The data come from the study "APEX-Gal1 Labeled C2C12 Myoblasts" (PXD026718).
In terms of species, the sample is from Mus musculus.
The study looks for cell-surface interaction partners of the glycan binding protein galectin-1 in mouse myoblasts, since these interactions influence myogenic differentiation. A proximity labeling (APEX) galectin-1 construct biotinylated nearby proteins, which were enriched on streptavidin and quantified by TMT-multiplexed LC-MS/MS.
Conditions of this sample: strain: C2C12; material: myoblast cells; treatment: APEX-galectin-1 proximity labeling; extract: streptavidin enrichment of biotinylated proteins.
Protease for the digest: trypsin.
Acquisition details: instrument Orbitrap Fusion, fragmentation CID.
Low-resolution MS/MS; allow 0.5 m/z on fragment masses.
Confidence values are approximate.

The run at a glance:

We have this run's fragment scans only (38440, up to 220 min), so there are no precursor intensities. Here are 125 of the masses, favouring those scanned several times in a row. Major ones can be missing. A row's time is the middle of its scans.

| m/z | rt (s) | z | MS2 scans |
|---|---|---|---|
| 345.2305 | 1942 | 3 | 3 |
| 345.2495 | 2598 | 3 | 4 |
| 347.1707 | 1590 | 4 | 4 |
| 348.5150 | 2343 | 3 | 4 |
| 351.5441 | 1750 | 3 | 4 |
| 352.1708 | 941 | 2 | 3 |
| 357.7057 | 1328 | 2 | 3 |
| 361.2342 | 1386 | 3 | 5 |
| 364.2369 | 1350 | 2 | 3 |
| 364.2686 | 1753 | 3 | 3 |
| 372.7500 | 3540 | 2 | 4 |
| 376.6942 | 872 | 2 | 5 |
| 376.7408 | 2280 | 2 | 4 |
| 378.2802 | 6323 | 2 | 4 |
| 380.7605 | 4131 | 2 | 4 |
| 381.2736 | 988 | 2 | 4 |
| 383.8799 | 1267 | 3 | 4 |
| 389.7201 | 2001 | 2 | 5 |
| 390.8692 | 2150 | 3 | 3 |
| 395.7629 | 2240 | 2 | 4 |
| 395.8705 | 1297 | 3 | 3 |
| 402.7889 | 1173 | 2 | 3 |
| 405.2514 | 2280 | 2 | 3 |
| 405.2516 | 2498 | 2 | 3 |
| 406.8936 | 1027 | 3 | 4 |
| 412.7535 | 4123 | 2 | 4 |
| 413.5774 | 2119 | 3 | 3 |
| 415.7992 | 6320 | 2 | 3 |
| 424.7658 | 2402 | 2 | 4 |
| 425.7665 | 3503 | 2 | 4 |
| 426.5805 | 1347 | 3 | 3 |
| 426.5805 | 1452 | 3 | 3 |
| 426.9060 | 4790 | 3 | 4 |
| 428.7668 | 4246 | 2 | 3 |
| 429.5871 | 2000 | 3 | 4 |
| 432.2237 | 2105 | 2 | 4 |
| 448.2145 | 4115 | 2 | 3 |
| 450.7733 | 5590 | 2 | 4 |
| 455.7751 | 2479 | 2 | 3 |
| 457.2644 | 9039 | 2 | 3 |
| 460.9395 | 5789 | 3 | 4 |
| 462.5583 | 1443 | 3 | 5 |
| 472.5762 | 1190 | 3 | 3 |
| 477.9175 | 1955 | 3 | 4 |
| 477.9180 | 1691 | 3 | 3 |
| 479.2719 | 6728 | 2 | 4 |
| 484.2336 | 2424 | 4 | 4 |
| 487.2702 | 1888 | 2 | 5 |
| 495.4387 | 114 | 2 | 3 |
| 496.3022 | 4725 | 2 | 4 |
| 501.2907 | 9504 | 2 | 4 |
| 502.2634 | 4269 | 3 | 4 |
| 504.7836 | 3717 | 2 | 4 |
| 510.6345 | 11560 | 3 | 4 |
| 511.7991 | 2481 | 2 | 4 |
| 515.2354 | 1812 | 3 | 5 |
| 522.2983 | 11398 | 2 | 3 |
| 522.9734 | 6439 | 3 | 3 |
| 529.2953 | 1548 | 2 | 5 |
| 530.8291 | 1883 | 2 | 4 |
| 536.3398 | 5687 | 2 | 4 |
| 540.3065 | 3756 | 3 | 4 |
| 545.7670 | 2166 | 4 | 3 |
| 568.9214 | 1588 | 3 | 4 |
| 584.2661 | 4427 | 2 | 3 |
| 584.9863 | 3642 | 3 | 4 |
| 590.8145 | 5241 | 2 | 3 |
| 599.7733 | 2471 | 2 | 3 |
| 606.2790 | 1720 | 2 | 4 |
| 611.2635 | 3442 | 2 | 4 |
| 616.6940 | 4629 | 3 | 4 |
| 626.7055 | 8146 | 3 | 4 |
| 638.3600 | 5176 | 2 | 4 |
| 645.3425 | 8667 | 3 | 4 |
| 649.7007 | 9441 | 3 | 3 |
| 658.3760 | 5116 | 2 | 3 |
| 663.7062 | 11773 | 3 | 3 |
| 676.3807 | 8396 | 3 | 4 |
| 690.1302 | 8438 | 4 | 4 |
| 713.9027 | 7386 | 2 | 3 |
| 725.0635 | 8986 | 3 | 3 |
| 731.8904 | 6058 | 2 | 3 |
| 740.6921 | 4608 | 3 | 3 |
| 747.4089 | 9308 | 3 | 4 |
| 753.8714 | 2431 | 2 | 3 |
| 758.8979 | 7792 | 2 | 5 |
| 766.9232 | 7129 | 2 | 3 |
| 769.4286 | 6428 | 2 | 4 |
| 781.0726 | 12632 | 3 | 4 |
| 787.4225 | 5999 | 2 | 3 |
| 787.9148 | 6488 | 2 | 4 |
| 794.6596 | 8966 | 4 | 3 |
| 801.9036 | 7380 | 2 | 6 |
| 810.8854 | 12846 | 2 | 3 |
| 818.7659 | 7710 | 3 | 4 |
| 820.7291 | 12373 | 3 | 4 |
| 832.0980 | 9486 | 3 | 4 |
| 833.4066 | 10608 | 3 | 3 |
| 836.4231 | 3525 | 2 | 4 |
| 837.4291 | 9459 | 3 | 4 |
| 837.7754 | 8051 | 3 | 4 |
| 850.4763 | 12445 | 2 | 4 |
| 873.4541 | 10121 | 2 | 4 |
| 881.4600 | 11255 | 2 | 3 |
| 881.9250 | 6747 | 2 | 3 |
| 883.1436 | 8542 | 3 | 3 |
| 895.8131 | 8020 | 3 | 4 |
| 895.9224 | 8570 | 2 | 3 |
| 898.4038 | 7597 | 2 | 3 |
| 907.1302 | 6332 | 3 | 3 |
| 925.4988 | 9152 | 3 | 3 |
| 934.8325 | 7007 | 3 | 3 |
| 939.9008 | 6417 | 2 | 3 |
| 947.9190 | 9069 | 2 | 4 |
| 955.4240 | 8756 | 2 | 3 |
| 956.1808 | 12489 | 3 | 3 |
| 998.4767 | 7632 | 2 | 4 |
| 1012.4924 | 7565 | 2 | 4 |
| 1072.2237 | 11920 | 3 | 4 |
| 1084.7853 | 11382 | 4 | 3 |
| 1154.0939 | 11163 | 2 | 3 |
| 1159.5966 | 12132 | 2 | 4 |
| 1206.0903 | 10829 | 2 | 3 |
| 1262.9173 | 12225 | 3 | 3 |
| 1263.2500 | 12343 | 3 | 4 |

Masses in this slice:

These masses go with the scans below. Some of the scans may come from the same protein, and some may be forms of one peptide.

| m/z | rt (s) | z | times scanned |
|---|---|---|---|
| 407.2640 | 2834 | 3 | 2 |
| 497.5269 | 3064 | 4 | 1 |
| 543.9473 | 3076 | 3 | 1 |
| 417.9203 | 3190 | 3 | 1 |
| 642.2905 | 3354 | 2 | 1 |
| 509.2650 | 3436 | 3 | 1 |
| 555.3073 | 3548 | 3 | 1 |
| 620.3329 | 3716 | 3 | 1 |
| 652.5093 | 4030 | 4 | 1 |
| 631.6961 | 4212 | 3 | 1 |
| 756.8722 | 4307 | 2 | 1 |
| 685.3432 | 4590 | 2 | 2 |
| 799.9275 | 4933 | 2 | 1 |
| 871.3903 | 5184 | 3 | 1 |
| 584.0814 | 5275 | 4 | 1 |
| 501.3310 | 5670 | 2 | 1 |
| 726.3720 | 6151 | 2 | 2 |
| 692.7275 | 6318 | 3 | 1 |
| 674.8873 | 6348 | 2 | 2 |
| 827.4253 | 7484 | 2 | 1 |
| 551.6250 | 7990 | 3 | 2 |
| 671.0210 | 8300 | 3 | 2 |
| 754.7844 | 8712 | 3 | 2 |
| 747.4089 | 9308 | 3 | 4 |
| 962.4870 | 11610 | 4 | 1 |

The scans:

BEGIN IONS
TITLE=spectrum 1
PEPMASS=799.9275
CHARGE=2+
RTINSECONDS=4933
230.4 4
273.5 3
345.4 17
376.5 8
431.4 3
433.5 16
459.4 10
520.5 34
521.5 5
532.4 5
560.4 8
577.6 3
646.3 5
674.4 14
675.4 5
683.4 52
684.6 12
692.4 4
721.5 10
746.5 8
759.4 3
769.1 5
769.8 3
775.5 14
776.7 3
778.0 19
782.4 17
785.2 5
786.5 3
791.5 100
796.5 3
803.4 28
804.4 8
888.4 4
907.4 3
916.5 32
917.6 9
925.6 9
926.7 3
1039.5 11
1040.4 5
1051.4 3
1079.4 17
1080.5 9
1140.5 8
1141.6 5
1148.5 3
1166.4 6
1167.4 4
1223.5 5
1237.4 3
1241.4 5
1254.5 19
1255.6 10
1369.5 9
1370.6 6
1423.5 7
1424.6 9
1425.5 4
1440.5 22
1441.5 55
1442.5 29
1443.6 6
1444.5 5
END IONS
Annotated peaks: y1 +K(+229.16) at 376.5 | y2 +G at 433.5 | y4 +YS at 683.4 | y5 +I at 796.5 | y6 +E at 925.6 | y7 +N at 1039.5 | y9 +NT at 1254.5 | b1 +(+229.16)-D at 345.4 | b2 +N at 459.4 | b3 +T at 560.4 | b4 +N at 674.4 | b5 +E at 803.4 | b6 +I at 916.5 | b7 +Y at 1079.4 | b8 +S at 1166.4 | b9 +G at 1223.5 | b5-NH3 at 786.5 | b8-H2O at 1148.5 | a2 at 431.4 | a3 at 532.4 | a4 at 646.3 | a6 at 888.4 | y3 or y7++ at 520.5 | b4 iso1 at 675.4 | y4 iso1 at 684.6 | b5 iso1 at 804.4 | b6 iso1 at 917.6 | y6 iso1 at 926.7 | y7 iso1 at 1040.4 | b7 iso1 at 1080.5 | b8 iso1 at 1167.4 | y9 iso1 at 1255.6
Top candidate: (+229.16)-DNTNEIYSGK(+229.16) [almost certain]

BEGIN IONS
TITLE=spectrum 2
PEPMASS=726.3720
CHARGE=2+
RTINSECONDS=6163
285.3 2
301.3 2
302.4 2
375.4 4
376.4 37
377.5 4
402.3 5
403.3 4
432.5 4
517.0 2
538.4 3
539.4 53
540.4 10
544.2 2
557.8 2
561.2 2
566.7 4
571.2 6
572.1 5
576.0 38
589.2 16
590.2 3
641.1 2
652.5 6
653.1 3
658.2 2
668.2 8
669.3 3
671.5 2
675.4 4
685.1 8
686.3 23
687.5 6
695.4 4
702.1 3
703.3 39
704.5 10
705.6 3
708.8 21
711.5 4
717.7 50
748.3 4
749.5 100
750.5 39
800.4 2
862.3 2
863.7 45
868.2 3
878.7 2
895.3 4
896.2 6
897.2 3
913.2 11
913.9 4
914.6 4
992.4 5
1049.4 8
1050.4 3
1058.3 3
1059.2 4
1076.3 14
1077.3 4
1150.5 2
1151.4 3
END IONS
Annotated peaks: y1 +K(+229.16) at 376.4 | y2 +Y at 539.4 | y3 +I at 652.5 | y4 +P at 749.5 | y5 +N at 863.7 | y8++ +TGE at 576.0 | b5 at 589.2 | b6 +N at 703.3 | b7 +P at 800.4 | b8 +I at 913.2 | b9 +Y at 1076.3 | b5-H2O at 571.2 | b6-H2O at 685.1 | b6-NH3 at 686.3 | b8-H2O at 895.3 | parent-H2O++ at 717.7 | y1 iso1 at 377.5 | y2 iso1 at 540.4 | b5 iso1 at 590.2 | b6-NH3 iso1 at 687.5 | b6 iso1 at 704.5 | y4 iso1 at 750.5 | b9 iso1 at 1077.3
Top candidate: WDTGENPIYK(+229.16) [almost certain]

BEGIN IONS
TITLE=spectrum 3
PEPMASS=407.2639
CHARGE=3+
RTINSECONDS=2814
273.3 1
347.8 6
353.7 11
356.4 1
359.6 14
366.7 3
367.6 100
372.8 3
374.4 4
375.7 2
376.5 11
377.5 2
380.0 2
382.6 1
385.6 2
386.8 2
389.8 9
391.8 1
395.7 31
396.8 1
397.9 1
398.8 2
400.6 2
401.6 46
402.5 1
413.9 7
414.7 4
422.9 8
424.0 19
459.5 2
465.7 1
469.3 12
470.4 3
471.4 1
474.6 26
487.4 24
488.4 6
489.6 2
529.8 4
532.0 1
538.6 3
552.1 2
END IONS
Annotated peaks: y1 +K(+229.16) at 376.5 | y2++ +K(+229.16) at 367.6 | y3++ +I at 424.0 | y4++ +T at 474.6 | y5++ +Q at 538.6 | y5+++ at 359.6 | b4 at 374.4 | b5 +I at 487.4 | b6++ +K(+229.16) at 422.9 | b5-H2O at 469.3 | parent-H2O+++ at 401.6 | y1 iso1 at 377.5 | b5 iso1 at 488.4
Top candidate: GSQTIK(+229.16)K(+229.16) [highly likely]

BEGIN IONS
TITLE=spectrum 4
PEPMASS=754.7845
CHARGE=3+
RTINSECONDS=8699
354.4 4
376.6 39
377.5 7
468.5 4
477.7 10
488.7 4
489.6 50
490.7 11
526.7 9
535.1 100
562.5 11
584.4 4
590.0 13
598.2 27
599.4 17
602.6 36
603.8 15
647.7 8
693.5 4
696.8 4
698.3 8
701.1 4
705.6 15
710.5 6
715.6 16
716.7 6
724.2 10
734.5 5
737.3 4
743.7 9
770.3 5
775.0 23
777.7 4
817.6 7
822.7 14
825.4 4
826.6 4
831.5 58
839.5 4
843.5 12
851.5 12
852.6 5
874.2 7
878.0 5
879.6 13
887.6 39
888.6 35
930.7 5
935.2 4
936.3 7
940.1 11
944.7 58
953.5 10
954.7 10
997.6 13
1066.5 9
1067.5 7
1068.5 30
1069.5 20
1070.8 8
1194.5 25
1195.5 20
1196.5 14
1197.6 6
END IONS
Annotated peaks: y1 +K(+229.16) at 376.6 | y2 +L at 489.6 | y3 +L at 602.6 | y4 +L at 715.6 | y5 +Q at 843.5 | y7 +PQ at 1068.5 | y7++ at 535.1 | y11++ at 770.3 | b6 at 724.2 | b7 +T at 825.4 | b8 +Q at 953.5 | b8++ at 477.7 | b9 +I at 1066.5 | b10 +Q at 1194.5 | b10++ at 598.2 | b15++ at 887.6 | y3-H2O at 584.4 | y12-H2O++ at 817.6 | y1 iso1 at 377.5 | y2 iso1 at 490.7 | y4 iso1 at 716.7 | b9 iso1 at 1067.5 | y7 iso1 at 1069.5 | b10 iso1 at 1195.5
Top candidate: LRPEDITQIQPQQLLLK(+229.16) [almost certain]

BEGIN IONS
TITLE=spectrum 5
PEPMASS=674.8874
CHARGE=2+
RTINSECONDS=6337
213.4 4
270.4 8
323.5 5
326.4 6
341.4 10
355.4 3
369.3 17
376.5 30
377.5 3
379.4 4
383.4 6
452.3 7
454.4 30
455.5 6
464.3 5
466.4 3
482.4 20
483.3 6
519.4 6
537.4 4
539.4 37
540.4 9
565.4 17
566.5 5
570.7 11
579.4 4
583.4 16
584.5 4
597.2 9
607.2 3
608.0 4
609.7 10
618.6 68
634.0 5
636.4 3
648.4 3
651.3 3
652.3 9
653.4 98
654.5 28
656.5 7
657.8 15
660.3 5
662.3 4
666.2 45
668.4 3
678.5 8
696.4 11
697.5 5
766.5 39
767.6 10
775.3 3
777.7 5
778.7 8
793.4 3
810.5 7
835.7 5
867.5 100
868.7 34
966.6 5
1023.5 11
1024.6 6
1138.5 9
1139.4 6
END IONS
Annotated peaks: y1 +K(+229.16) at 376.5 | y2 +Y at 539.4 | y3 +N at 653.4 | y4 +I at 766.5 | y5 +T at 867.5 | y6 +V at 966.6 | y7 +G at 1023.5 | y8 +D at 1138.5 | y9++ +P at 618.6 | b4 at 383.4 | b5 +V at 482.4 | b6 +T at 583.4 | b7 +I at 696.4 | b8 +N at 810.5 | y3-NH3 at 636.4 | b5-H2O at 464.3 | b6-H2O at 565.4 | b7-H2O at 678.5 | b8-NH3 at 793.4 | a7 at 668.4 | parent-H2O++ at 666.2 | y1 iso1 at 377.5 | b5 iso1 at 483.3 | y2 iso1 at 540.4 | b6-H2O iso1 at 566.5 | b6 iso1 at 584.5 | y3 iso1 at 654.5 | b7 iso1 at 697.5 | y4 iso1 at 767.6 | y5 iso1 at 868.7 | y7 iso1 at 1024.6 | y8 iso1 at 1139.4
Top candidate: LPDGVTINYK(+229.16) [almost certain]

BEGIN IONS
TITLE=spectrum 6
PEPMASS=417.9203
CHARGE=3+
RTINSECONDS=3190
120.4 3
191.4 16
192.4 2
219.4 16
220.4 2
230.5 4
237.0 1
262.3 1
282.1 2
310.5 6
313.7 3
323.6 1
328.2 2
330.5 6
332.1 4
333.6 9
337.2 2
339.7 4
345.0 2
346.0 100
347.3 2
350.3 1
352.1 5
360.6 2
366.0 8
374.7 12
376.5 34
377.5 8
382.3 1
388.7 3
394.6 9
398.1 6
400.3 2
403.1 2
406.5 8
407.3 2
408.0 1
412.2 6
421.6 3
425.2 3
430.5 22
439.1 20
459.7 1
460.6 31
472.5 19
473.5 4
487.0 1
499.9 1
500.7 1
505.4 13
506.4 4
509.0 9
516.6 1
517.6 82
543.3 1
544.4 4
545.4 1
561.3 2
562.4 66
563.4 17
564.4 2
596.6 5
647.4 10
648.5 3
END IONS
Annotated peaks: y1 +K(+229.16) at 376.5 | y2 +E at 505.4 | y3 +G at 562.4 | y4++ +K(+229.16) at 460.6 | y5++ +N at 517.6 | y6+++ +F at 394.6 | b2 +AF at 219.4 | b4++ +NK(+229.16) at 346.0 | b5++ +G at 374.7 | b6++ +E at 439.1 | y3-H2O at 544.4 | y1 iso1 at 377.5 | y2 iso1 at 506.4 | y3-H2O iso1 at 545.4 | y3 iso1 at 563.4
Top candidate: AFNK(+229.16)GEK(+229.16) [highly likely]

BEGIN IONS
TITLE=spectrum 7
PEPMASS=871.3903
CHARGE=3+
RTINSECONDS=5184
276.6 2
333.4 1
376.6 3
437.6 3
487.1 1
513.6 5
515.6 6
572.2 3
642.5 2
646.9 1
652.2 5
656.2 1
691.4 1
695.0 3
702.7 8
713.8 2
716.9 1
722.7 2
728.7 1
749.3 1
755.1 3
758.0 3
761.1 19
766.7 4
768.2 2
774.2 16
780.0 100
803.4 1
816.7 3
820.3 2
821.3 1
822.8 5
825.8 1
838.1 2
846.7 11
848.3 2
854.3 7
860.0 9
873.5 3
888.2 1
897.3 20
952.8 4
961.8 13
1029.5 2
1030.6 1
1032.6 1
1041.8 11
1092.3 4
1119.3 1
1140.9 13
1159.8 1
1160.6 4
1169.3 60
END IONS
Annotated peaks: y1 +K(+229.16) at 376.6 | y2 +H at 513.6 | y3 +E at 642.5 | y4 +A at 713.8 | y5 +C(+57.02) at 873.5 | y5++ at 437.6 | y7++ +GV at 515.6 | y8++ +L at 572.2 | y9++ +C(+57.02) at 652.2 | y10++ +T at 702.7 | y11++ +Q at 766.7 | y12++ +C(+57.02) at 846.7 | y13++ +T at 897.3 | y14++ +E at 961.8 | y15+++ +C(+57.02) at 695.0 | y16++ +T at 1092.3 | y17++ +P at 1140.9 | y17+++ at 761.1 | y18++ +G at 1169.3 | y18+++ at 780.0 | y19+++ +Q at 822.8 | b2 +FQ at 276.6 | y14-H2O++ at 952.8 | y18-H2O+++ at 774.2 | y15++ or b18-H2O++ at 1041.8
Top candidate: FQGPTC(+57.02)ETC(+57.02)QTC(+57.02)LGVC(+57.02)AEHK(+229.16) [almost certain]

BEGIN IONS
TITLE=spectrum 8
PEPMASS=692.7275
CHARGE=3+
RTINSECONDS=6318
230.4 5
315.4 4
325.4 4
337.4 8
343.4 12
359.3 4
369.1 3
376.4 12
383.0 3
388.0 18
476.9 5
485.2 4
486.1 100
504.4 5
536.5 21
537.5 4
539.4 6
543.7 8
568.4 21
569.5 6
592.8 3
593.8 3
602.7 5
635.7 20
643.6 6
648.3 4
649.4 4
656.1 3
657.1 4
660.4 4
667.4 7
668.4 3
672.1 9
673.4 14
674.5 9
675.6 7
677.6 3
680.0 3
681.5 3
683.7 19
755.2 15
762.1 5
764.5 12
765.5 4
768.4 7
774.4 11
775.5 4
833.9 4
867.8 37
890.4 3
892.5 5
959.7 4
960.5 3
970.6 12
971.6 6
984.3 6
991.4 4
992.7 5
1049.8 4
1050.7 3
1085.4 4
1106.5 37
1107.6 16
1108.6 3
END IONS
Annotated peaks: y1 +K(+229.16) at 376.4 | y2 +C(+57.02) at 536.5 | y3 +H at 673.4 | y3++ at 337.4 | y4 +T at 774.4 | y4++ at 388.0 | y6 +PV at 970.6 | y6++ at 486.1 | y7++ +D at 543.7 | y8++ +V at 592.8 | y9++ +Q at 657.1 | y11++ +PV at 755.2 | y13++ +PQ at 867.8 | b1 +(+229.16)-L at 343.4 | b3 +PQ at 568.4 | b5 +PV at 764.5 | b6 +Q at 892.5 | b8 +VD at 1106.5 | y1-NH3 at 359.3 | y2 iso1 at 537.5 | b3 iso1 at 569.5 | b5 iso1 at 765.5 | y4 iso1 at 775.5 | y6 iso1 at 971.6 | b8 iso1 at 1107.6
Top candidate: (+229.16)-LPQPVQVDPVTHC(+57.02)K(+229.16) [almost certain]

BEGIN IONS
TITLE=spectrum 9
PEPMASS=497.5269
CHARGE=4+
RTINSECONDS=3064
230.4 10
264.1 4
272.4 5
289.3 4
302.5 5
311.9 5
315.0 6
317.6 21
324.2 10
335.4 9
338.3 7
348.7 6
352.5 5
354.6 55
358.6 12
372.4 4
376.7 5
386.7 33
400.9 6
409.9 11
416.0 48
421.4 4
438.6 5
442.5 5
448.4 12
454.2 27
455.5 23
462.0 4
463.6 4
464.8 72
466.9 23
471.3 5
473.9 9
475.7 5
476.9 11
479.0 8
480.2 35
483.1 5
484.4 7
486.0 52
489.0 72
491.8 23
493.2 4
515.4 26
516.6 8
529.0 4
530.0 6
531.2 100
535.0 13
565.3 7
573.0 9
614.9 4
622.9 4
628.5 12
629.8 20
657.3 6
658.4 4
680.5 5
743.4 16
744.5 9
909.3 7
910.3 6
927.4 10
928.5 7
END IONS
Annotated peaks: y2 +PR at 272.4 | y4 +EN at 515.4 | y5 +I at 628.5 | y6 +D at 743.4 | y6++ at 372.4 | y7++ +S at 416.0 | y8 +P at 927.4 | b4++ at 466.9 | b5++ +Q at 531.2 | b7++ +PS at 622.9 | b8++ +D at 680.5 | b8+++ at 454.2 | b9+++ +I at 491.8 | b10+++ +E at 535.0 | b11+++ +N at 573.0 | y8-H2O++ at 455.5 | b2++ or b1 at 358.6 | y6 iso1 at 744.5 | y8 iso1 at 928.5
Top candidate: (+229.16)-KK(+229.16)GC(+57.02)QPSDIENPR [about even]; K(+229.16)K(+229.16)GC(+57.02)QPSDIENPR [less likely]
These differ only in where the modification sits.

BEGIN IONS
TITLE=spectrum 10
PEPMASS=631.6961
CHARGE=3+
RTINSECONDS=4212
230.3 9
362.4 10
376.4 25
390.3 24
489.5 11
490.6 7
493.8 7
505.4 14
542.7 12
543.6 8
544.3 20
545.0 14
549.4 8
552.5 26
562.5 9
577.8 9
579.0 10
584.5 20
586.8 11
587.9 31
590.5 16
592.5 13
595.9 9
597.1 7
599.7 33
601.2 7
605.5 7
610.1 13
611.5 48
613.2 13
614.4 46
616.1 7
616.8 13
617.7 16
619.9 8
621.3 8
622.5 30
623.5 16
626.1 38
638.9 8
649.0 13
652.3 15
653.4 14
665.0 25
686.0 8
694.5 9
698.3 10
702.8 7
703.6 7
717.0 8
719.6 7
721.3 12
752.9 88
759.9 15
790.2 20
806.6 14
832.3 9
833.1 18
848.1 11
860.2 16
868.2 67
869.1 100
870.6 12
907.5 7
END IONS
Annotated peaks: y1 +K(+229.16) at 376.4 | y2 +I at 489.5 | y3 +T at 590.5 | y4 +E at 719.6 | y5 +S at 806.6 | y9++ at 752.9 | b1 +(+229.16)-C(+57.02) at 390.3 | b3 +PN at 601.2 | b5++ +K(+229.16)E at 544.3 | b6++ +S at 587.9 | b7++ +E at 652.3 | b8++ +T at 702.8 | b9++ +I at 759.9 | parent-H2O+++ at 626.1
Top candidate: (+229.16)-C(+57.02)PNK(+229.16)ESETIK(+229.16) [almost certain]

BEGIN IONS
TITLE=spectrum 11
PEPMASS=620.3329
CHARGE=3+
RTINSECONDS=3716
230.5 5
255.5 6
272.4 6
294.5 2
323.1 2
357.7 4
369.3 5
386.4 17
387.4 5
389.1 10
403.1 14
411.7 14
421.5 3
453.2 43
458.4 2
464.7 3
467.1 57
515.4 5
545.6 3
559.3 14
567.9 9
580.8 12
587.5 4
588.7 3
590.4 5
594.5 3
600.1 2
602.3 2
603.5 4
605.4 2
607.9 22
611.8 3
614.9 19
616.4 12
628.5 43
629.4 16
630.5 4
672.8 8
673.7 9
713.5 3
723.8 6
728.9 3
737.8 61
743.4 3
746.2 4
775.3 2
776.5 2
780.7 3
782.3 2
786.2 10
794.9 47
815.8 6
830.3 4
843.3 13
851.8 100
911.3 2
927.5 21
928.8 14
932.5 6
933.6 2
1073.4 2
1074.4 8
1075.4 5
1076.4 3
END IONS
Annotated peaks: y2 +PR at 272.4 | y3 +N at 386.4 | y5 +IE at 628.5 | y6 +D at 743.4 | y7 +S at 830.3 | y8 +P at 927.5 | b1 +(+229.16)-K(+229.16) at 587.5 | b3++ +GC(+57.02) at 403.1 | b4 +Q at 932.5 | b4++ at 467.1 | b9++ at 737.8 | b10++ +N at 794.9 | b11++ +P at 843.3 | a3 at 776.5 | b6++ or a1 at 559.3 | b7++ or a2 at 616.4 | y3 iso1 at 387.4 | y5 iso1 at 629.4 | b4 iso1 at 933.6
Top candidate: (+229.16)-K(+229.16)GC(+57.02)QPSDIENPR [almost certain]

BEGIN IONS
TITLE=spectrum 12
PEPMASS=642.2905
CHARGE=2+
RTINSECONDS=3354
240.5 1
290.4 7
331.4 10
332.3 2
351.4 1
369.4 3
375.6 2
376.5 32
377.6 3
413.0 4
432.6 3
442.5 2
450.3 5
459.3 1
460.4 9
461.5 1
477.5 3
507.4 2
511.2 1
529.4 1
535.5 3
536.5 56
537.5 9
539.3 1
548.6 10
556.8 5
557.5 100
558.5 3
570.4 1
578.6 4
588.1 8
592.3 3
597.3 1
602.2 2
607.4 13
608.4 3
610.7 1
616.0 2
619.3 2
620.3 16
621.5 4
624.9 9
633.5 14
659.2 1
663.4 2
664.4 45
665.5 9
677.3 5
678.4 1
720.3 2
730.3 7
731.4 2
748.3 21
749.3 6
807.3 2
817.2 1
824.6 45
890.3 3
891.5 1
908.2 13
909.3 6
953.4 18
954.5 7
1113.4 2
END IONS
Annotated peaks: y1 +K(+229.16) at 376.5 | y2 +C(+57.02) at 536.5 | y3 +A at 607.4 | y4 +G at 664.4 | y5 +C(+57.02) at 824.6 | y5++ at 413.0 | y6 +E at 953.4 | y6++ at 477.5 | y7++ +C(+57.02) at 557.5 | b3 +GIC(+57.02) at 331.4 | b4 +E at 460.4 | b5 +C(+57.02) at 620.3 | b6 +G at 677.3 | b7 +A at 748.3 | b8 +C(+57.02) at 908.2 | y7-H2O++ at 548.6 | b4-H2O at 442.5 | b5-H2O at 602.2 | b7-H2O at 730.3 | b8-H2O at 890.3 | a5 at 592.3 | a7 at 720.3 | parent-H2O++ at 633.5 | y1 iso1 at 377.6 | b4 iso1 at 461.5 | y2 iso1 at 537.5 | y3 iso1 at 608.4 | b5 iso1 at 621.5 | y4 iso1 at 665.5 | b6 iso1 at 678.4 | b7-H2O iso1 at 731.4 | b7 iso1 at 749.3 | b8 iso1 at 909.3 | y6 iso1 at 954.5
Top candidate: GIC(+57.02)EC(+57.02)GAC(+57.02)K(+229.16) [almost certain]

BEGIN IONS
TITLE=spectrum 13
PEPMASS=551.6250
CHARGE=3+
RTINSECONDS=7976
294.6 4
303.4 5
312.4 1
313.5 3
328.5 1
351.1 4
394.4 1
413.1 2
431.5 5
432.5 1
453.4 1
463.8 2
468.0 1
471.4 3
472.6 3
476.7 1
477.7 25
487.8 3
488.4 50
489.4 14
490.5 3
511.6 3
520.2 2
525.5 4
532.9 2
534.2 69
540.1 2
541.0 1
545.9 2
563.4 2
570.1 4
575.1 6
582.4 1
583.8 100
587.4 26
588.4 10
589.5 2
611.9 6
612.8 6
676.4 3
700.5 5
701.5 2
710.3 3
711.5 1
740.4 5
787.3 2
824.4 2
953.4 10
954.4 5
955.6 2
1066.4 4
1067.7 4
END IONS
Annotated peaks: y2 +QR at 303.4 | y3 +Q at 431.5 | y4 +G at 488.4 | y5 +V at 587.4 | y6 +L at 700.5 | y6++ at 351.1 | b4 at 710.3 | b6 +NE at 953.4 | b6++ at 477.7 | b7 +L at 1066.4 | b7++ at 534.2 | b8++ +V at 583.8 | b9++ +G at 611.9 | y3 iso1 at 432.5 | y4 iso1 at 489.4 | y5 iso1 at 588.4 | y6 iso1 at 701.5 | b4 iso1 at 711.5 | b6 iso1 at 954.4
Top candidate: (+229.16)-GEFFNELVGQQR [almost certain]

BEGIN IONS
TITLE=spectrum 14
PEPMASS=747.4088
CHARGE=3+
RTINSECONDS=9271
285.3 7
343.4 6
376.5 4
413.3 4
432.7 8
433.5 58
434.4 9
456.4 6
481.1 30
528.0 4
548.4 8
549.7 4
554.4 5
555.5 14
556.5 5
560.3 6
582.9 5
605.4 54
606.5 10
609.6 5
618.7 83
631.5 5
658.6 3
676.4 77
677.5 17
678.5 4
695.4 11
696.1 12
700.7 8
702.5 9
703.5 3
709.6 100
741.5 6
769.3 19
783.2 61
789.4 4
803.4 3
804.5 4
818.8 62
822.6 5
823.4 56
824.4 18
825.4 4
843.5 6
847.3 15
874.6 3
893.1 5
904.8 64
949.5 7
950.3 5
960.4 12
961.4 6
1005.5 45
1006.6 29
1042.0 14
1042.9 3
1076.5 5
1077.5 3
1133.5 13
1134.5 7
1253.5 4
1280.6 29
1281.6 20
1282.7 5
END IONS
Annotated peaks: y2 +GK(+229.16) at 433.5 | y3 +D at 548.4 | y4 +G at 605.4 | y5 +A at 676.4 | y6 +F at 823.4 | y7 +H at 960.4 | y7++ at 481.1 | y8++ +F at 554.4 | y9++ +G at 582.9 | y10++ +A at 618.7 | y14++ at 843.5 | y15++ +V at 893.1 | y16++ +L at 949.5 | b2 +(+229.16)-LL at 456.4 | b3 +V at 555.5 | b4 +F at 702.5 | b5 +S at 789.4 | b7 +TD at 1005.5 | b8 +A at 1076.5 | b9 +G at 1133.5 | b10 +F at 1280.6 | b11++ +H at 709.6 | b12++ +F at 783.2 | b13++ +A at 818.8 | b14++ +G at 847.3 | b15++ +D at 904.8 | parent-H2O+++ at 741.5 | y2 iso1 at 434.4 | b3 iso1 at 556.5 | y4 iso1 at 606.5 | y5 iso1 at 677.5 | b4 iso1 at 703.5 | y6 iso1 at 824.4 | y7 iso1 at 961.4 | b7 iso1 at 1006.6 | b8 iso1 at 1077.5 | b9 iso1 at 1134.5 | b10 iso1 at 1281.6
Top candidate: (+229.16)-LLVFSTDAGFHFAGDGK(+229.16) [almost certain]

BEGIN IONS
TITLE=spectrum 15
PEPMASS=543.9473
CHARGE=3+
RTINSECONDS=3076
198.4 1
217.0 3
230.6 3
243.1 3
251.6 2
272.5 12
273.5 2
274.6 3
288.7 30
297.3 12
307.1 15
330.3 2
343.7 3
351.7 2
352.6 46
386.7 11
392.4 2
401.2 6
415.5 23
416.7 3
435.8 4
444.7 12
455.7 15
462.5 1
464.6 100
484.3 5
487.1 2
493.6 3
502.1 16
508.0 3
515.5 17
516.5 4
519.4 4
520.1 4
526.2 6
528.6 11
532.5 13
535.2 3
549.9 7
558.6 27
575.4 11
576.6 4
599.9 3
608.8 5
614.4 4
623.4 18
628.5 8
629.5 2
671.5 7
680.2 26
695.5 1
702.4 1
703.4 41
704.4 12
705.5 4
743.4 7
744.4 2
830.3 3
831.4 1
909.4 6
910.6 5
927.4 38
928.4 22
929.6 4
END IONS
Relative to scan 11, the neutral mass is about 229.16 Da lighter. Recurring here: scan 11's y2, y5, y6 and y8. Moved by the same mass, divided by the ion's charge: that scan's b4 to 703.4, b4++ to 352.6, b10++ to 680.2.
Annotated peaks: y2 +PR at 272.5 | y4 +EN at 515.5 | y5 +I at 628.5 | y6 +D at 743.4 | y8 +PS at 927.4 | y8++ at 464.6 | y9++ +Q at 528.6 | b2 +K(+229.16)G at 415.5 | b3 +C(+57.02) at 575.4 | b4 +Q at 703.4 | b4++ at 352.6 | b6++ +PS at 444.7 | b7++ +D at 502.1 | b8++ +I at 558.6 | b10++ +EN at 680.2 | y4 iso1 at 516.5 | y5 iso1 at 629.5 | b4 iso1 at 704.4 | y6 iso1 at 744.4 | y8 iso1 at 928.4
Top candidate: K(+229.16)GC(+57.02)QPSDIENPR [highly likely]

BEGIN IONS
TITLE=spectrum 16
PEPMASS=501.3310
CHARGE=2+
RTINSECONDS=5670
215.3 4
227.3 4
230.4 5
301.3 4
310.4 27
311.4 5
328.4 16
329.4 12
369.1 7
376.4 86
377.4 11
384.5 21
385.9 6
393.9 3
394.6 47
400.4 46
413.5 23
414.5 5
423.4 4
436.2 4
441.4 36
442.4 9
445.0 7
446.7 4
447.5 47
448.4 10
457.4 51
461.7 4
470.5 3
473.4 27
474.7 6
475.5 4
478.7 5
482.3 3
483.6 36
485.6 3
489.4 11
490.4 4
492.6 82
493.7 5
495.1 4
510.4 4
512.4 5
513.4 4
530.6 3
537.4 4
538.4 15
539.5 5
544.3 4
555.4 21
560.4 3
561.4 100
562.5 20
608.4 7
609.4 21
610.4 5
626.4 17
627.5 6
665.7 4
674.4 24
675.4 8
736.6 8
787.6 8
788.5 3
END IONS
Annotated peaks: y1 +K(+229.16) at 376.4 | y2 +A at 447.5 | y3 +N at 561.4 | y4 +L at 674.4 | y5 +L at 787.6 | y5++ at 394.6 | b2 +LT at 215.3 | b3 +L at 328.4 | b4 +L at 441.4 | b5 +N at 555.4 | b6 +A at 626.4 | b3-H2O at 310.4 | b4-H2O at 423.4 | b5-H2O at 537.4 | b5-NH3 at 538.4 | b6-H2O at 608.4 | b6-NH3 at 609.4 | parent-H2O++ at 492.6 | y1 iso1 at 377.4 | b4 iso1 at 442.4 | y2 iso1 at 448.4 | b5-NH3 iso1 at 539.5 | y3 iso1 at 562.5 | b6-NH3 iso1 at 610.4 | b6 iso1 at 627.5 | y4 iso1 at 675.4 | y5 iso1 at 788.5
Top candidate: LTLLNAK(+229.16) [almost certain]

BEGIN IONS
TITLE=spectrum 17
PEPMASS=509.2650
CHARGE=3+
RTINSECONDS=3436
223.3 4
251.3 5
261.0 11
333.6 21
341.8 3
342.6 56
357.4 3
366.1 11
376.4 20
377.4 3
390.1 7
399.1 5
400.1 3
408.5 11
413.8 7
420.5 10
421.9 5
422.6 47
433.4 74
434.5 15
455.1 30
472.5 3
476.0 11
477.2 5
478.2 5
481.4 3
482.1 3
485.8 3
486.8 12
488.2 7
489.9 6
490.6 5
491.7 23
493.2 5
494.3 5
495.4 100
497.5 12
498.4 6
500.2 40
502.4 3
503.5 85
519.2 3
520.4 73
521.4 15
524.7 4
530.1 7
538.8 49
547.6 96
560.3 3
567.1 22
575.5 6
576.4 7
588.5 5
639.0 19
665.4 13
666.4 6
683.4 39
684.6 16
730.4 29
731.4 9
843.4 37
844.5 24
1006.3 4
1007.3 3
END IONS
Relative to scan 1, the neutral mass is about 73.07 Da lighter. Recurring here: scan 1's y1, y2 and y4. Moved by the same mass: scan 1's b5 to 730.4 (b6 here), b6 to 843.4 (b7 here), b7 to 1006.3 (b8 here).
Annotated peaks: y1 +K(+229.16) at 376.4 | y2 +G at 433.4 | y3 +S at 520.4 | y3++ at 261.0 | y4 +Y at 683.4 | b6 at 730.4 | b6++ at 366.1 | b7 +I at 843.4 | b7++ at 422.6 | b8 +Y at 1006.3 | b9++ +S at 547.6 | y4-H2O at 665.4 | parent-H2O+++ at 503.5 | y1 iso1 at 377.4 | y2 iso1 at 434.5 | y3 iso1 at 521.4 | b6 iso1 at 731.4 | b7 iso1 at 844.5 | b8 iso1 at 1007.3
Top candidate: RDNTNEIYSGK(+229.16) [almost certain]

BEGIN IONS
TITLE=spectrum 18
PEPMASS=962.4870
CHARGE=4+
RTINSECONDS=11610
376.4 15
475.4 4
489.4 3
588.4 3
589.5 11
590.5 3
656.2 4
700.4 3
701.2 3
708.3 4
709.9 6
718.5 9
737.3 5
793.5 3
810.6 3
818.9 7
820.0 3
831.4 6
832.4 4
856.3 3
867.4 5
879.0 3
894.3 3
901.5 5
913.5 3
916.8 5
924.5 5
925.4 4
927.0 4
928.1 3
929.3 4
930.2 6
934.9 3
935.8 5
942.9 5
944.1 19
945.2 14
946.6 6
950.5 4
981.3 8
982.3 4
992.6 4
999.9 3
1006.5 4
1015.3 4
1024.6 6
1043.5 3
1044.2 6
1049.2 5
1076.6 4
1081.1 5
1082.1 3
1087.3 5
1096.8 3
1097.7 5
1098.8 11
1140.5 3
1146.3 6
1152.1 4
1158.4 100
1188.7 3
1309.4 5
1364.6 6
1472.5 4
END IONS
Annotated peaks: y1 +K(+229.16) at 376.4 | y2 +V at 475.4 | y3 +N at 589.5 | y4 +E at 718.5 | y5 +L at 831.4 | y6 +D at 946.6 | y12++ at 944.1 | b4 at 708.3 | b13++ at 924.5 | b14++ +L at 981.3 | b15++ +S at 1024.6 | b25+++ at 1158.4 | y7-H2O at 1043.5 | y3 iso1 at 590.5 | y5 iso1 at 832.4
Top candidate: (+229.16)-AEDYPIDLYYLM(+15.99)DLSYSMK(+229.16)DDLENVK(+229.16) [almost certain]

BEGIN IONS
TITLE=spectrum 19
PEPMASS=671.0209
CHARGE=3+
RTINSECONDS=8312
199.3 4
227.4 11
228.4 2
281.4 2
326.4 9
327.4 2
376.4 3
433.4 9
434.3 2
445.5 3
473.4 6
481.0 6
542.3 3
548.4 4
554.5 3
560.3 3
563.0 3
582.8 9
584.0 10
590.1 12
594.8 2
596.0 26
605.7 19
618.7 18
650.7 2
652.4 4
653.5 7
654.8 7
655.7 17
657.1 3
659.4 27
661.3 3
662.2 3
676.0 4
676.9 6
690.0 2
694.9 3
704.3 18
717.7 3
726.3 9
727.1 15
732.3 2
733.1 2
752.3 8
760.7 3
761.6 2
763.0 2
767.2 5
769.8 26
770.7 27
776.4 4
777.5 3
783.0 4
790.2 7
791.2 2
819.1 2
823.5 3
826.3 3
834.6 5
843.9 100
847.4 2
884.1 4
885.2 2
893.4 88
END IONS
Relative to scan 14, this peptide measures about 229.16 Da lighter. The peaks in common include that scan's y2, y3, y6, y8++, y9++, y10++, y14++ and y15++. Moved by the same mass, divided by the ion's charge: that scan's b2 to 227.4, b3 to 326.4, b4 to 473.4, b13++ to 704.3, b15++ to 790.2.
Annotated peaks: y1 +K(+229.16) at 376.4 | y2 +G at 433.4 | y3 +D at 548.4 | y6 +FAG at 823.5 | y8++ +FH at 554.5 | y9++ +G at 582.8 | y10++ +A at 618.7 | y11++ +D at 676.0 | y12++ +T at 726.3 | y13++ +S at 769.8 | y14++ +F at 843.9 | y15++ +V at 893.4 | y15+++ at 596.0 | b2 +LL at 227.4 | b3 +V at 326.4 | b4 +F at 473.4 | b13++ at 704.3 | b15++ +GD at 790.2 | a2 at 199.3 | y5-NH3 or b12-H2O++ at 659.4 | y2 iso1 at 434.3
Top candidate: LLVFSTDAGFHFAGDGK(+229.16) [almost certain]

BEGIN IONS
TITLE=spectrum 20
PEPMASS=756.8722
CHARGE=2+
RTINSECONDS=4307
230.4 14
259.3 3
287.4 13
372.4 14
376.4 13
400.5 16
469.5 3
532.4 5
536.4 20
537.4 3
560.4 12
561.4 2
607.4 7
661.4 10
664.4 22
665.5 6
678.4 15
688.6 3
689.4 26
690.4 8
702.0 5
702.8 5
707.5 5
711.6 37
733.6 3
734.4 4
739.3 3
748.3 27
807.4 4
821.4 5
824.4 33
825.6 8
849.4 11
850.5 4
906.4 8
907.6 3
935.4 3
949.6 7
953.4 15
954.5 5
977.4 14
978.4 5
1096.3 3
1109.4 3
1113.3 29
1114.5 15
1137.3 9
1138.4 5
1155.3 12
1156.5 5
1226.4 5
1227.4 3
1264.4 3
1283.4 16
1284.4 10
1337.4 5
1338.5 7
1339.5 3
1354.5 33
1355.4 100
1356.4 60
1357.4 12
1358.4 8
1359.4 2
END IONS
Against scan 12, this peptide measures about 229.16 Da heavier. Shared peaks include that scan's y1, y2, y3, y4, y5 and y6. Moved by the same mass: scan 12's b3 to 560.4, b4 to 689.4, b5 to 849.4, b6 to 906.4, b7 to 977.4.
Annotated peaks: y1 +K(+229.16) at 376.4 | y2 +C(+57.02) at 536.4 | y3 +A at 607.4 | y4 +G at 664.4 | y5 +C(+57.02) at 824.4 | y6 +E at 953.4 | y7 +C(+57.02) at 1113.3 | y8 +I at 1226.4 | b1 +(+229.16)-G at 287.4 | b2 +I at 400.5 | b3 +C(+57.02) at 560.4 | b4 +E at 689.4 | b5 +C(+57.02) at 849.4 | b6 +G at 906.4 | b7 +A at 977.4 | b8 +C(+57.02) at 1137.3 | y5-NH3 at 807.4 | y6-H2O at 935.4 | y7-NH3 at 1096.3 | a1 at 259.3 | a2 at 372.4 | a3 at 532.4 | a4 at 661.4 | a5 at 821.4 | a8 at 1109.4 | y2 iso1 at 537.4 | b3 iso1 at 561.4 | y4 iso1 at 665.5 | b4 iso1 at 690.4 | y5 iso1 at 825.6 | b5 iso1 at 850.5 | b6 iso1 at 907.6 | y6 iso1 at 954.5 | b7 iso1 at 978.4 | y7 iso1 at 1114.5 | b8 iso1 at 1138.4 | y8 iso1 at 1227.4
Top candidate: (+229.16)-GIC(+57.02)EC(+57.02)GAC(+57.02)K(+229.16) [almost certain]

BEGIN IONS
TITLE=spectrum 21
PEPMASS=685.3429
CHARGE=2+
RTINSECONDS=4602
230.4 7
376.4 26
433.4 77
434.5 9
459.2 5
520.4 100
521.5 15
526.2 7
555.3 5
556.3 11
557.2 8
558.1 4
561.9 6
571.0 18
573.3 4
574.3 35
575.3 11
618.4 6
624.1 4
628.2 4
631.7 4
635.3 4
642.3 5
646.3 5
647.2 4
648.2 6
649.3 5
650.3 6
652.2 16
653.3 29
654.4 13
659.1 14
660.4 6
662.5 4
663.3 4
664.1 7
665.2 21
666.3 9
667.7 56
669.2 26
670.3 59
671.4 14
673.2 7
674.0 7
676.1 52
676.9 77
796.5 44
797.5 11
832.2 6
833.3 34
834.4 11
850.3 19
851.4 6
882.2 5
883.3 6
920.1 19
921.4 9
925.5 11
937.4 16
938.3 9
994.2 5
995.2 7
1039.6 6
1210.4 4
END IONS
Relative to scan 1, this peptide measures about 229.17 Da lighter. Recurring here: scan 1's y1, y2, y5, y6 and y7. Moved by the same mass: that scan's b5 to 574.3, b7 to 850.3, b8 to 937.4.
Annotated peaks: y1 +K(+229.16) at 376.4 | y2 +G at 433.4 | y3 +S at 520.4 | y5 +IY at 796.5 | y6 +E at 925.5 | y7 +N at 1039.6 | y8++ +T at 571.0 | b5 at 574.3 | b7 +IY at 850.3 | b8 +S at 937.4 | b5-H2O at 556.3 | b6-H2O at 669.2 | b6-NH3 at 670.3 | b7-NH3 at 833.3 | parent-H2O++ at 676.1 | y2 iso1 at 434.5 | y3 iso1 at 521.5 | b5 iso1 at 575.3 | b6-NH3 iso1 at 671.4 | y5 iso1 at 797.5 | b7-NH3 iso1 at 834.4 | b7 iso1 at 851.4 | b8 iso1 at 938.3
Top candidate: DNTNEIYSGK(+229.16) [almost certain]

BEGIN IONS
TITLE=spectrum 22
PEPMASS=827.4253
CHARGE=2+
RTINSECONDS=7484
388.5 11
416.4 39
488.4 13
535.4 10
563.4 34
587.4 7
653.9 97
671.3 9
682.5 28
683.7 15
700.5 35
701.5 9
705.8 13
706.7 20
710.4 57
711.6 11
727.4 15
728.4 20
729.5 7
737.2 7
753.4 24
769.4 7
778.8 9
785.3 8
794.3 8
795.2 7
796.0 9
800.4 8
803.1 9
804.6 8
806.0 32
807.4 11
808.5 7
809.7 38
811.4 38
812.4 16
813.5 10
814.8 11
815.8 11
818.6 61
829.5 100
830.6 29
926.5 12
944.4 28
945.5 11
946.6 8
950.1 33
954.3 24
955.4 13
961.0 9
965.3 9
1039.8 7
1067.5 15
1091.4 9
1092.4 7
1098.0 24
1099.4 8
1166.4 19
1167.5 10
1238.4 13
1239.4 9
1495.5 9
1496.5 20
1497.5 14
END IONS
Against scan 13, this peptide measures about 0.98 Da heavier. Recurring here: scan 13's b4, y4, y5 and y6.
Annotated peaks: y4 at 488.4 | y5 +V at 587.4 | y6 +L at 700.5 | y7 +E at 829.5 | y8 +N(+0.98) at 944.4 | y9 +F at 1091.4 | b2 +(+229.16)-GE at 416.4 | b3 +F at 563.4 | b4 +F at 710.4 | b6 +N(+0.98)E at 954.3 | b7 +L at 1067.5 | b8 +V at 1166.4 | b5-H2O at 807.4 | a3 at 535.4 | a4 or y6-H2O at 682.5 | y8-H2O or a6 at 926.5 | parent-H2O++ at 818.6 | y6 iso1 at 701.5 | y7 iso1 at 830.6 | y8 iso1 at 945.5 | b6 iso1 at 955.4 | y9 iso1 at 1092.4 | b8 iso1 at 1167.5
Top candidate: (+229.16)-GEFFN(+0.98)ELVGQQR [almost certain]

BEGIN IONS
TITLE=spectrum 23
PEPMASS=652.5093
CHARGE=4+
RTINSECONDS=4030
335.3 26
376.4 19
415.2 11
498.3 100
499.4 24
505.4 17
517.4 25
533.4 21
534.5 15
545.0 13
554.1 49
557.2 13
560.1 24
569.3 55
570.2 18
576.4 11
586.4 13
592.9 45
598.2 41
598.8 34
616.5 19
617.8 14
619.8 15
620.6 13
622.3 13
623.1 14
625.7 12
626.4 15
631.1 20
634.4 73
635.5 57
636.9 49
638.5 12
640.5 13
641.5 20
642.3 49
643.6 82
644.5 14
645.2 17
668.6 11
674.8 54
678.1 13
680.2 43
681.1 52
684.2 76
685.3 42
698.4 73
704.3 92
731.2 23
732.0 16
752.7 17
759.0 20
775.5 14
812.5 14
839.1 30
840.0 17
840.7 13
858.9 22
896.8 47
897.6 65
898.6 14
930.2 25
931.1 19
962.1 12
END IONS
Annotated peaks: y2 +C(+57.02)R at 335.3 | y3 +Y at 498.3 | y4 +A at 569.3 | y5 +D at 684.2 | y7 +DM at 930.2 | y10++ +NSE at 631.1 | y11++ +V at 680.2 | b9++ at 674.8 | b10++ +N at 731.2 | y4 iso1 at 570.2 | y5 iso1 at 685.3 | y7 iso1 at 931.1
Top candidate: (+229.16)-HC(+57.02)EC(+57.02)STDEVNSEDMDAYC(+57.02)R [almost certain]

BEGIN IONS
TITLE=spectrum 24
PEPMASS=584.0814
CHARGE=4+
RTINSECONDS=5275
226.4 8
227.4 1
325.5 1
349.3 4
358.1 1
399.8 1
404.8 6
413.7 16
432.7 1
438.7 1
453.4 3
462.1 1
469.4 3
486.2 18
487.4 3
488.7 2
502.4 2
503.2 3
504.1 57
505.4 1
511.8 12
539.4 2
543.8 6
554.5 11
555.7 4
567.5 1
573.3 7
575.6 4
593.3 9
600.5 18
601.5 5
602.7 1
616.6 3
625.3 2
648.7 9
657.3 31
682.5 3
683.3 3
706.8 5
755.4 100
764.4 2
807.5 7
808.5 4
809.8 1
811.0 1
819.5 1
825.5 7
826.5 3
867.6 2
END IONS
Relative to scan 8, this peptide measures about 257.14 Da heavier. The peaks in common include scan 8's y6++, y8++, y9++ and y11++. Moved by the same mass: that scan's b1 to 600.5 (b3 here), b3 to 825.5 (b5 here).
Annotated peaks: y6++ at 486.2 | y8++ +VD at 593.3 | y9++ +Q at 657.3 | y11++ +PV at 755.4 | y11+++ at 504.1 | b2 +EK(+229.16) at 487.4 | b3 +L at 600.5 | b4++ +P at 349.3 | b5 +Q at 825.5 | b5++ at 413.7 | b7++ +PV at 511.8 | b8++ +Q at 575.6 | b10++ +VD at 682.5 | b2-H2O at 469.4 | b5-H2O at 807.5 | b3 iso1 at 601.5 | b5 iso1 at 826.5
Top candidate: EK(+229.16)LPQPVQVDPVTHC(+57.02)K(+229.16) [almost certain]

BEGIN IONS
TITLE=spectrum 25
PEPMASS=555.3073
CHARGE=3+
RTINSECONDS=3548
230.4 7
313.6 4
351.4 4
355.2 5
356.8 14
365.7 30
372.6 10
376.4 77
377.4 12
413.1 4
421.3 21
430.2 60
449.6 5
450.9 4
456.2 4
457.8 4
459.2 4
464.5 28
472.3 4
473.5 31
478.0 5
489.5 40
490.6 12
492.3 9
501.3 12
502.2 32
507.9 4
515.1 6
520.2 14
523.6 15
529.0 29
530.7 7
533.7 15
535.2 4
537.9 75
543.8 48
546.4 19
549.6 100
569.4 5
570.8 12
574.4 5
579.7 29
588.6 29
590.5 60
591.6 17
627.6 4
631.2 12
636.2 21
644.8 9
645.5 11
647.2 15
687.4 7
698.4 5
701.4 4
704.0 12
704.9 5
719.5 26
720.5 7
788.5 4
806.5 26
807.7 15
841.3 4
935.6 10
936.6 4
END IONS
Against scan 10, the neutral mass is about 229.17 Da lighter. The peaks in common include that scan's y1, y2, y3, y4 and y5. Shifted by that mass, divided by the ion's charge: scan 10's b5++ to 430.2, b6++ to 473.5, b7++ to 537.9, b8++ to 588.6.
Annotated peaks: y1 +K(+229.16) at 376.4 | y2 +I at 489.5 | y3 +T at 590.5 | y4 +E at 719.5 | y5 +S at 806.5 | y6 +E at 935.6 | y7++ +K(+229.16) at 647.2 | y8++ +N at 704.0 | y9+++ +P at 502.2 | b4++ at 365.7 | b5++ +E at 430.2 | b6++ +S at 473.5 | b7++ +E at 537.9 | b8++ +T at 588.6 | b9++ +I at 644.8 | b3-NH3 at 355.2 | b6-H2O++ at 464.5 | b7-H2O++ at 529.0 | parent-H2O+++ at 549.6 | y1 iso1 at 377.4 | y2 iso1 at 490.6 | y3 iso1 at 591.6 | y4 iso1 at 720.5 | y6 iso1 at 936.6
Top candidate: C(+57.02)PNK(+229.16)ESETIK(+229.16) [almost certain]

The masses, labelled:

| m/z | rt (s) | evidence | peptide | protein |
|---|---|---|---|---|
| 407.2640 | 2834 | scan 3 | GSQTIK(+229.16)K(+229.16) | Itgb1 |
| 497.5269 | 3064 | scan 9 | (+229.16)-KK(+229.16)GC(+57.02)QPSDIENPR (only a guess) | Itgb1, if the peptide is right |
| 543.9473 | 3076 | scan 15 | K(+229.16)GC(+57.02)QPSDIENPR | Itgb1 |
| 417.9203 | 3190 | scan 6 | AFNK(+229.16)GEK(+229.16) | Itgb1 |
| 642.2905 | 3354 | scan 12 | GIC(+57.02)EC(+57.02)GAC(+57.02)K(+229.16) | Itgb1 |
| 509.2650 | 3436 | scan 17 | RDNTNEIYSGK(+229.16) | Itgb1 |
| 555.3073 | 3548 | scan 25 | C(+57.02)PNK(+229.16)ESETIK(+229.16) | Itgb1 |
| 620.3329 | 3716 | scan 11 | (+229.16)-K(+229.16)GC(+57.02)QPSDIENPR | Itgb1 |
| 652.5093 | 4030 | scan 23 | (+229.16)-HC(+57.02)EC(+57.02)STDEVNSEDMDAYC(+57.02)R | Itgb1 |
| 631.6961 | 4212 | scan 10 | (+229.16)-C(+57.02)PNK(+229.16)ESETIK(+229.16) | Itgb1 |
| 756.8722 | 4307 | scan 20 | (+229.16)-GIC(+57.02)EC(+57.02)GAC(+57.02)K(+229.16) | Itgb1 |
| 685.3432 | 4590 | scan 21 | DNTNEIYSGK(+229.16) | Itgb1 |
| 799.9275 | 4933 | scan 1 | (+229.16)-DNTNEIYSGK(+229.16) | Itgb1 |
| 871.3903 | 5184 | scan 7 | FQGPTC(+57.02)ETC(+57.02)QTC(+57.02)LGVC(+57.02)AEHK(+229.16) | Itgb1 |
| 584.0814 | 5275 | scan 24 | EK(+229.16)LPQPVQVDPVTHC(+57.02)K(+229.16) | Itgb1 |
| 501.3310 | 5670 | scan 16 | LTLLNAK(+229.16) | Ogn |
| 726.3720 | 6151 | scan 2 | WDTGENPIYK(+229.16) | Itgb1 |
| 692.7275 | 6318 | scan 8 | (+229.16)-LPQPVQVDPVTHC(+57.02)K(+229.16) | Itgb1 |
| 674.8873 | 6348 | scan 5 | LPDGVTINYK(+229.16) | Itgb1 |
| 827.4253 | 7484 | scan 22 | (+229.16)-GEFFN(+0.98)ELVGQQR | Itgb1 |
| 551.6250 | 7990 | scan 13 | (+229.16)-GEFFNELVGQQR | Itgb1 |
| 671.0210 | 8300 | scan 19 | LLVFSTDAGFHFAGDGK(+229.16) | Itgb1 |
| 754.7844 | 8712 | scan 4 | LRPEDITQIQPQQLLLK(+229.16) | Itgb1 |
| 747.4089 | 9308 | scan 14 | (+229.16)-LLVFSTDAGFHFAGDGK(+229.16) | Itgb1 |
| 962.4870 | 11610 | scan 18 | (+229.16)-AEDYPIDLYYLM(+15.99)DLSYSMK(+229.16)DDLENVK(+229.16) | Itgb1 |

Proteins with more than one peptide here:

- Scans 1, 2, 3, 4, 5, 6, 7, 8, 10, 11, 12, 13, 14, 15, 17, 18, 19, 20, 21, 22, 23, 24 and 25: 17 peptides of Integrin beta-1 (Itgb1, P09055). These scans cover residues 73-91, 106-122, 138-163, 229-240, 273-289, 389-398, 435-444, 499-517, 541-551, 611-619, 625-644, 651-657, 677-692 and 775-784 of its 798 residues. Scan 9 may belong here too.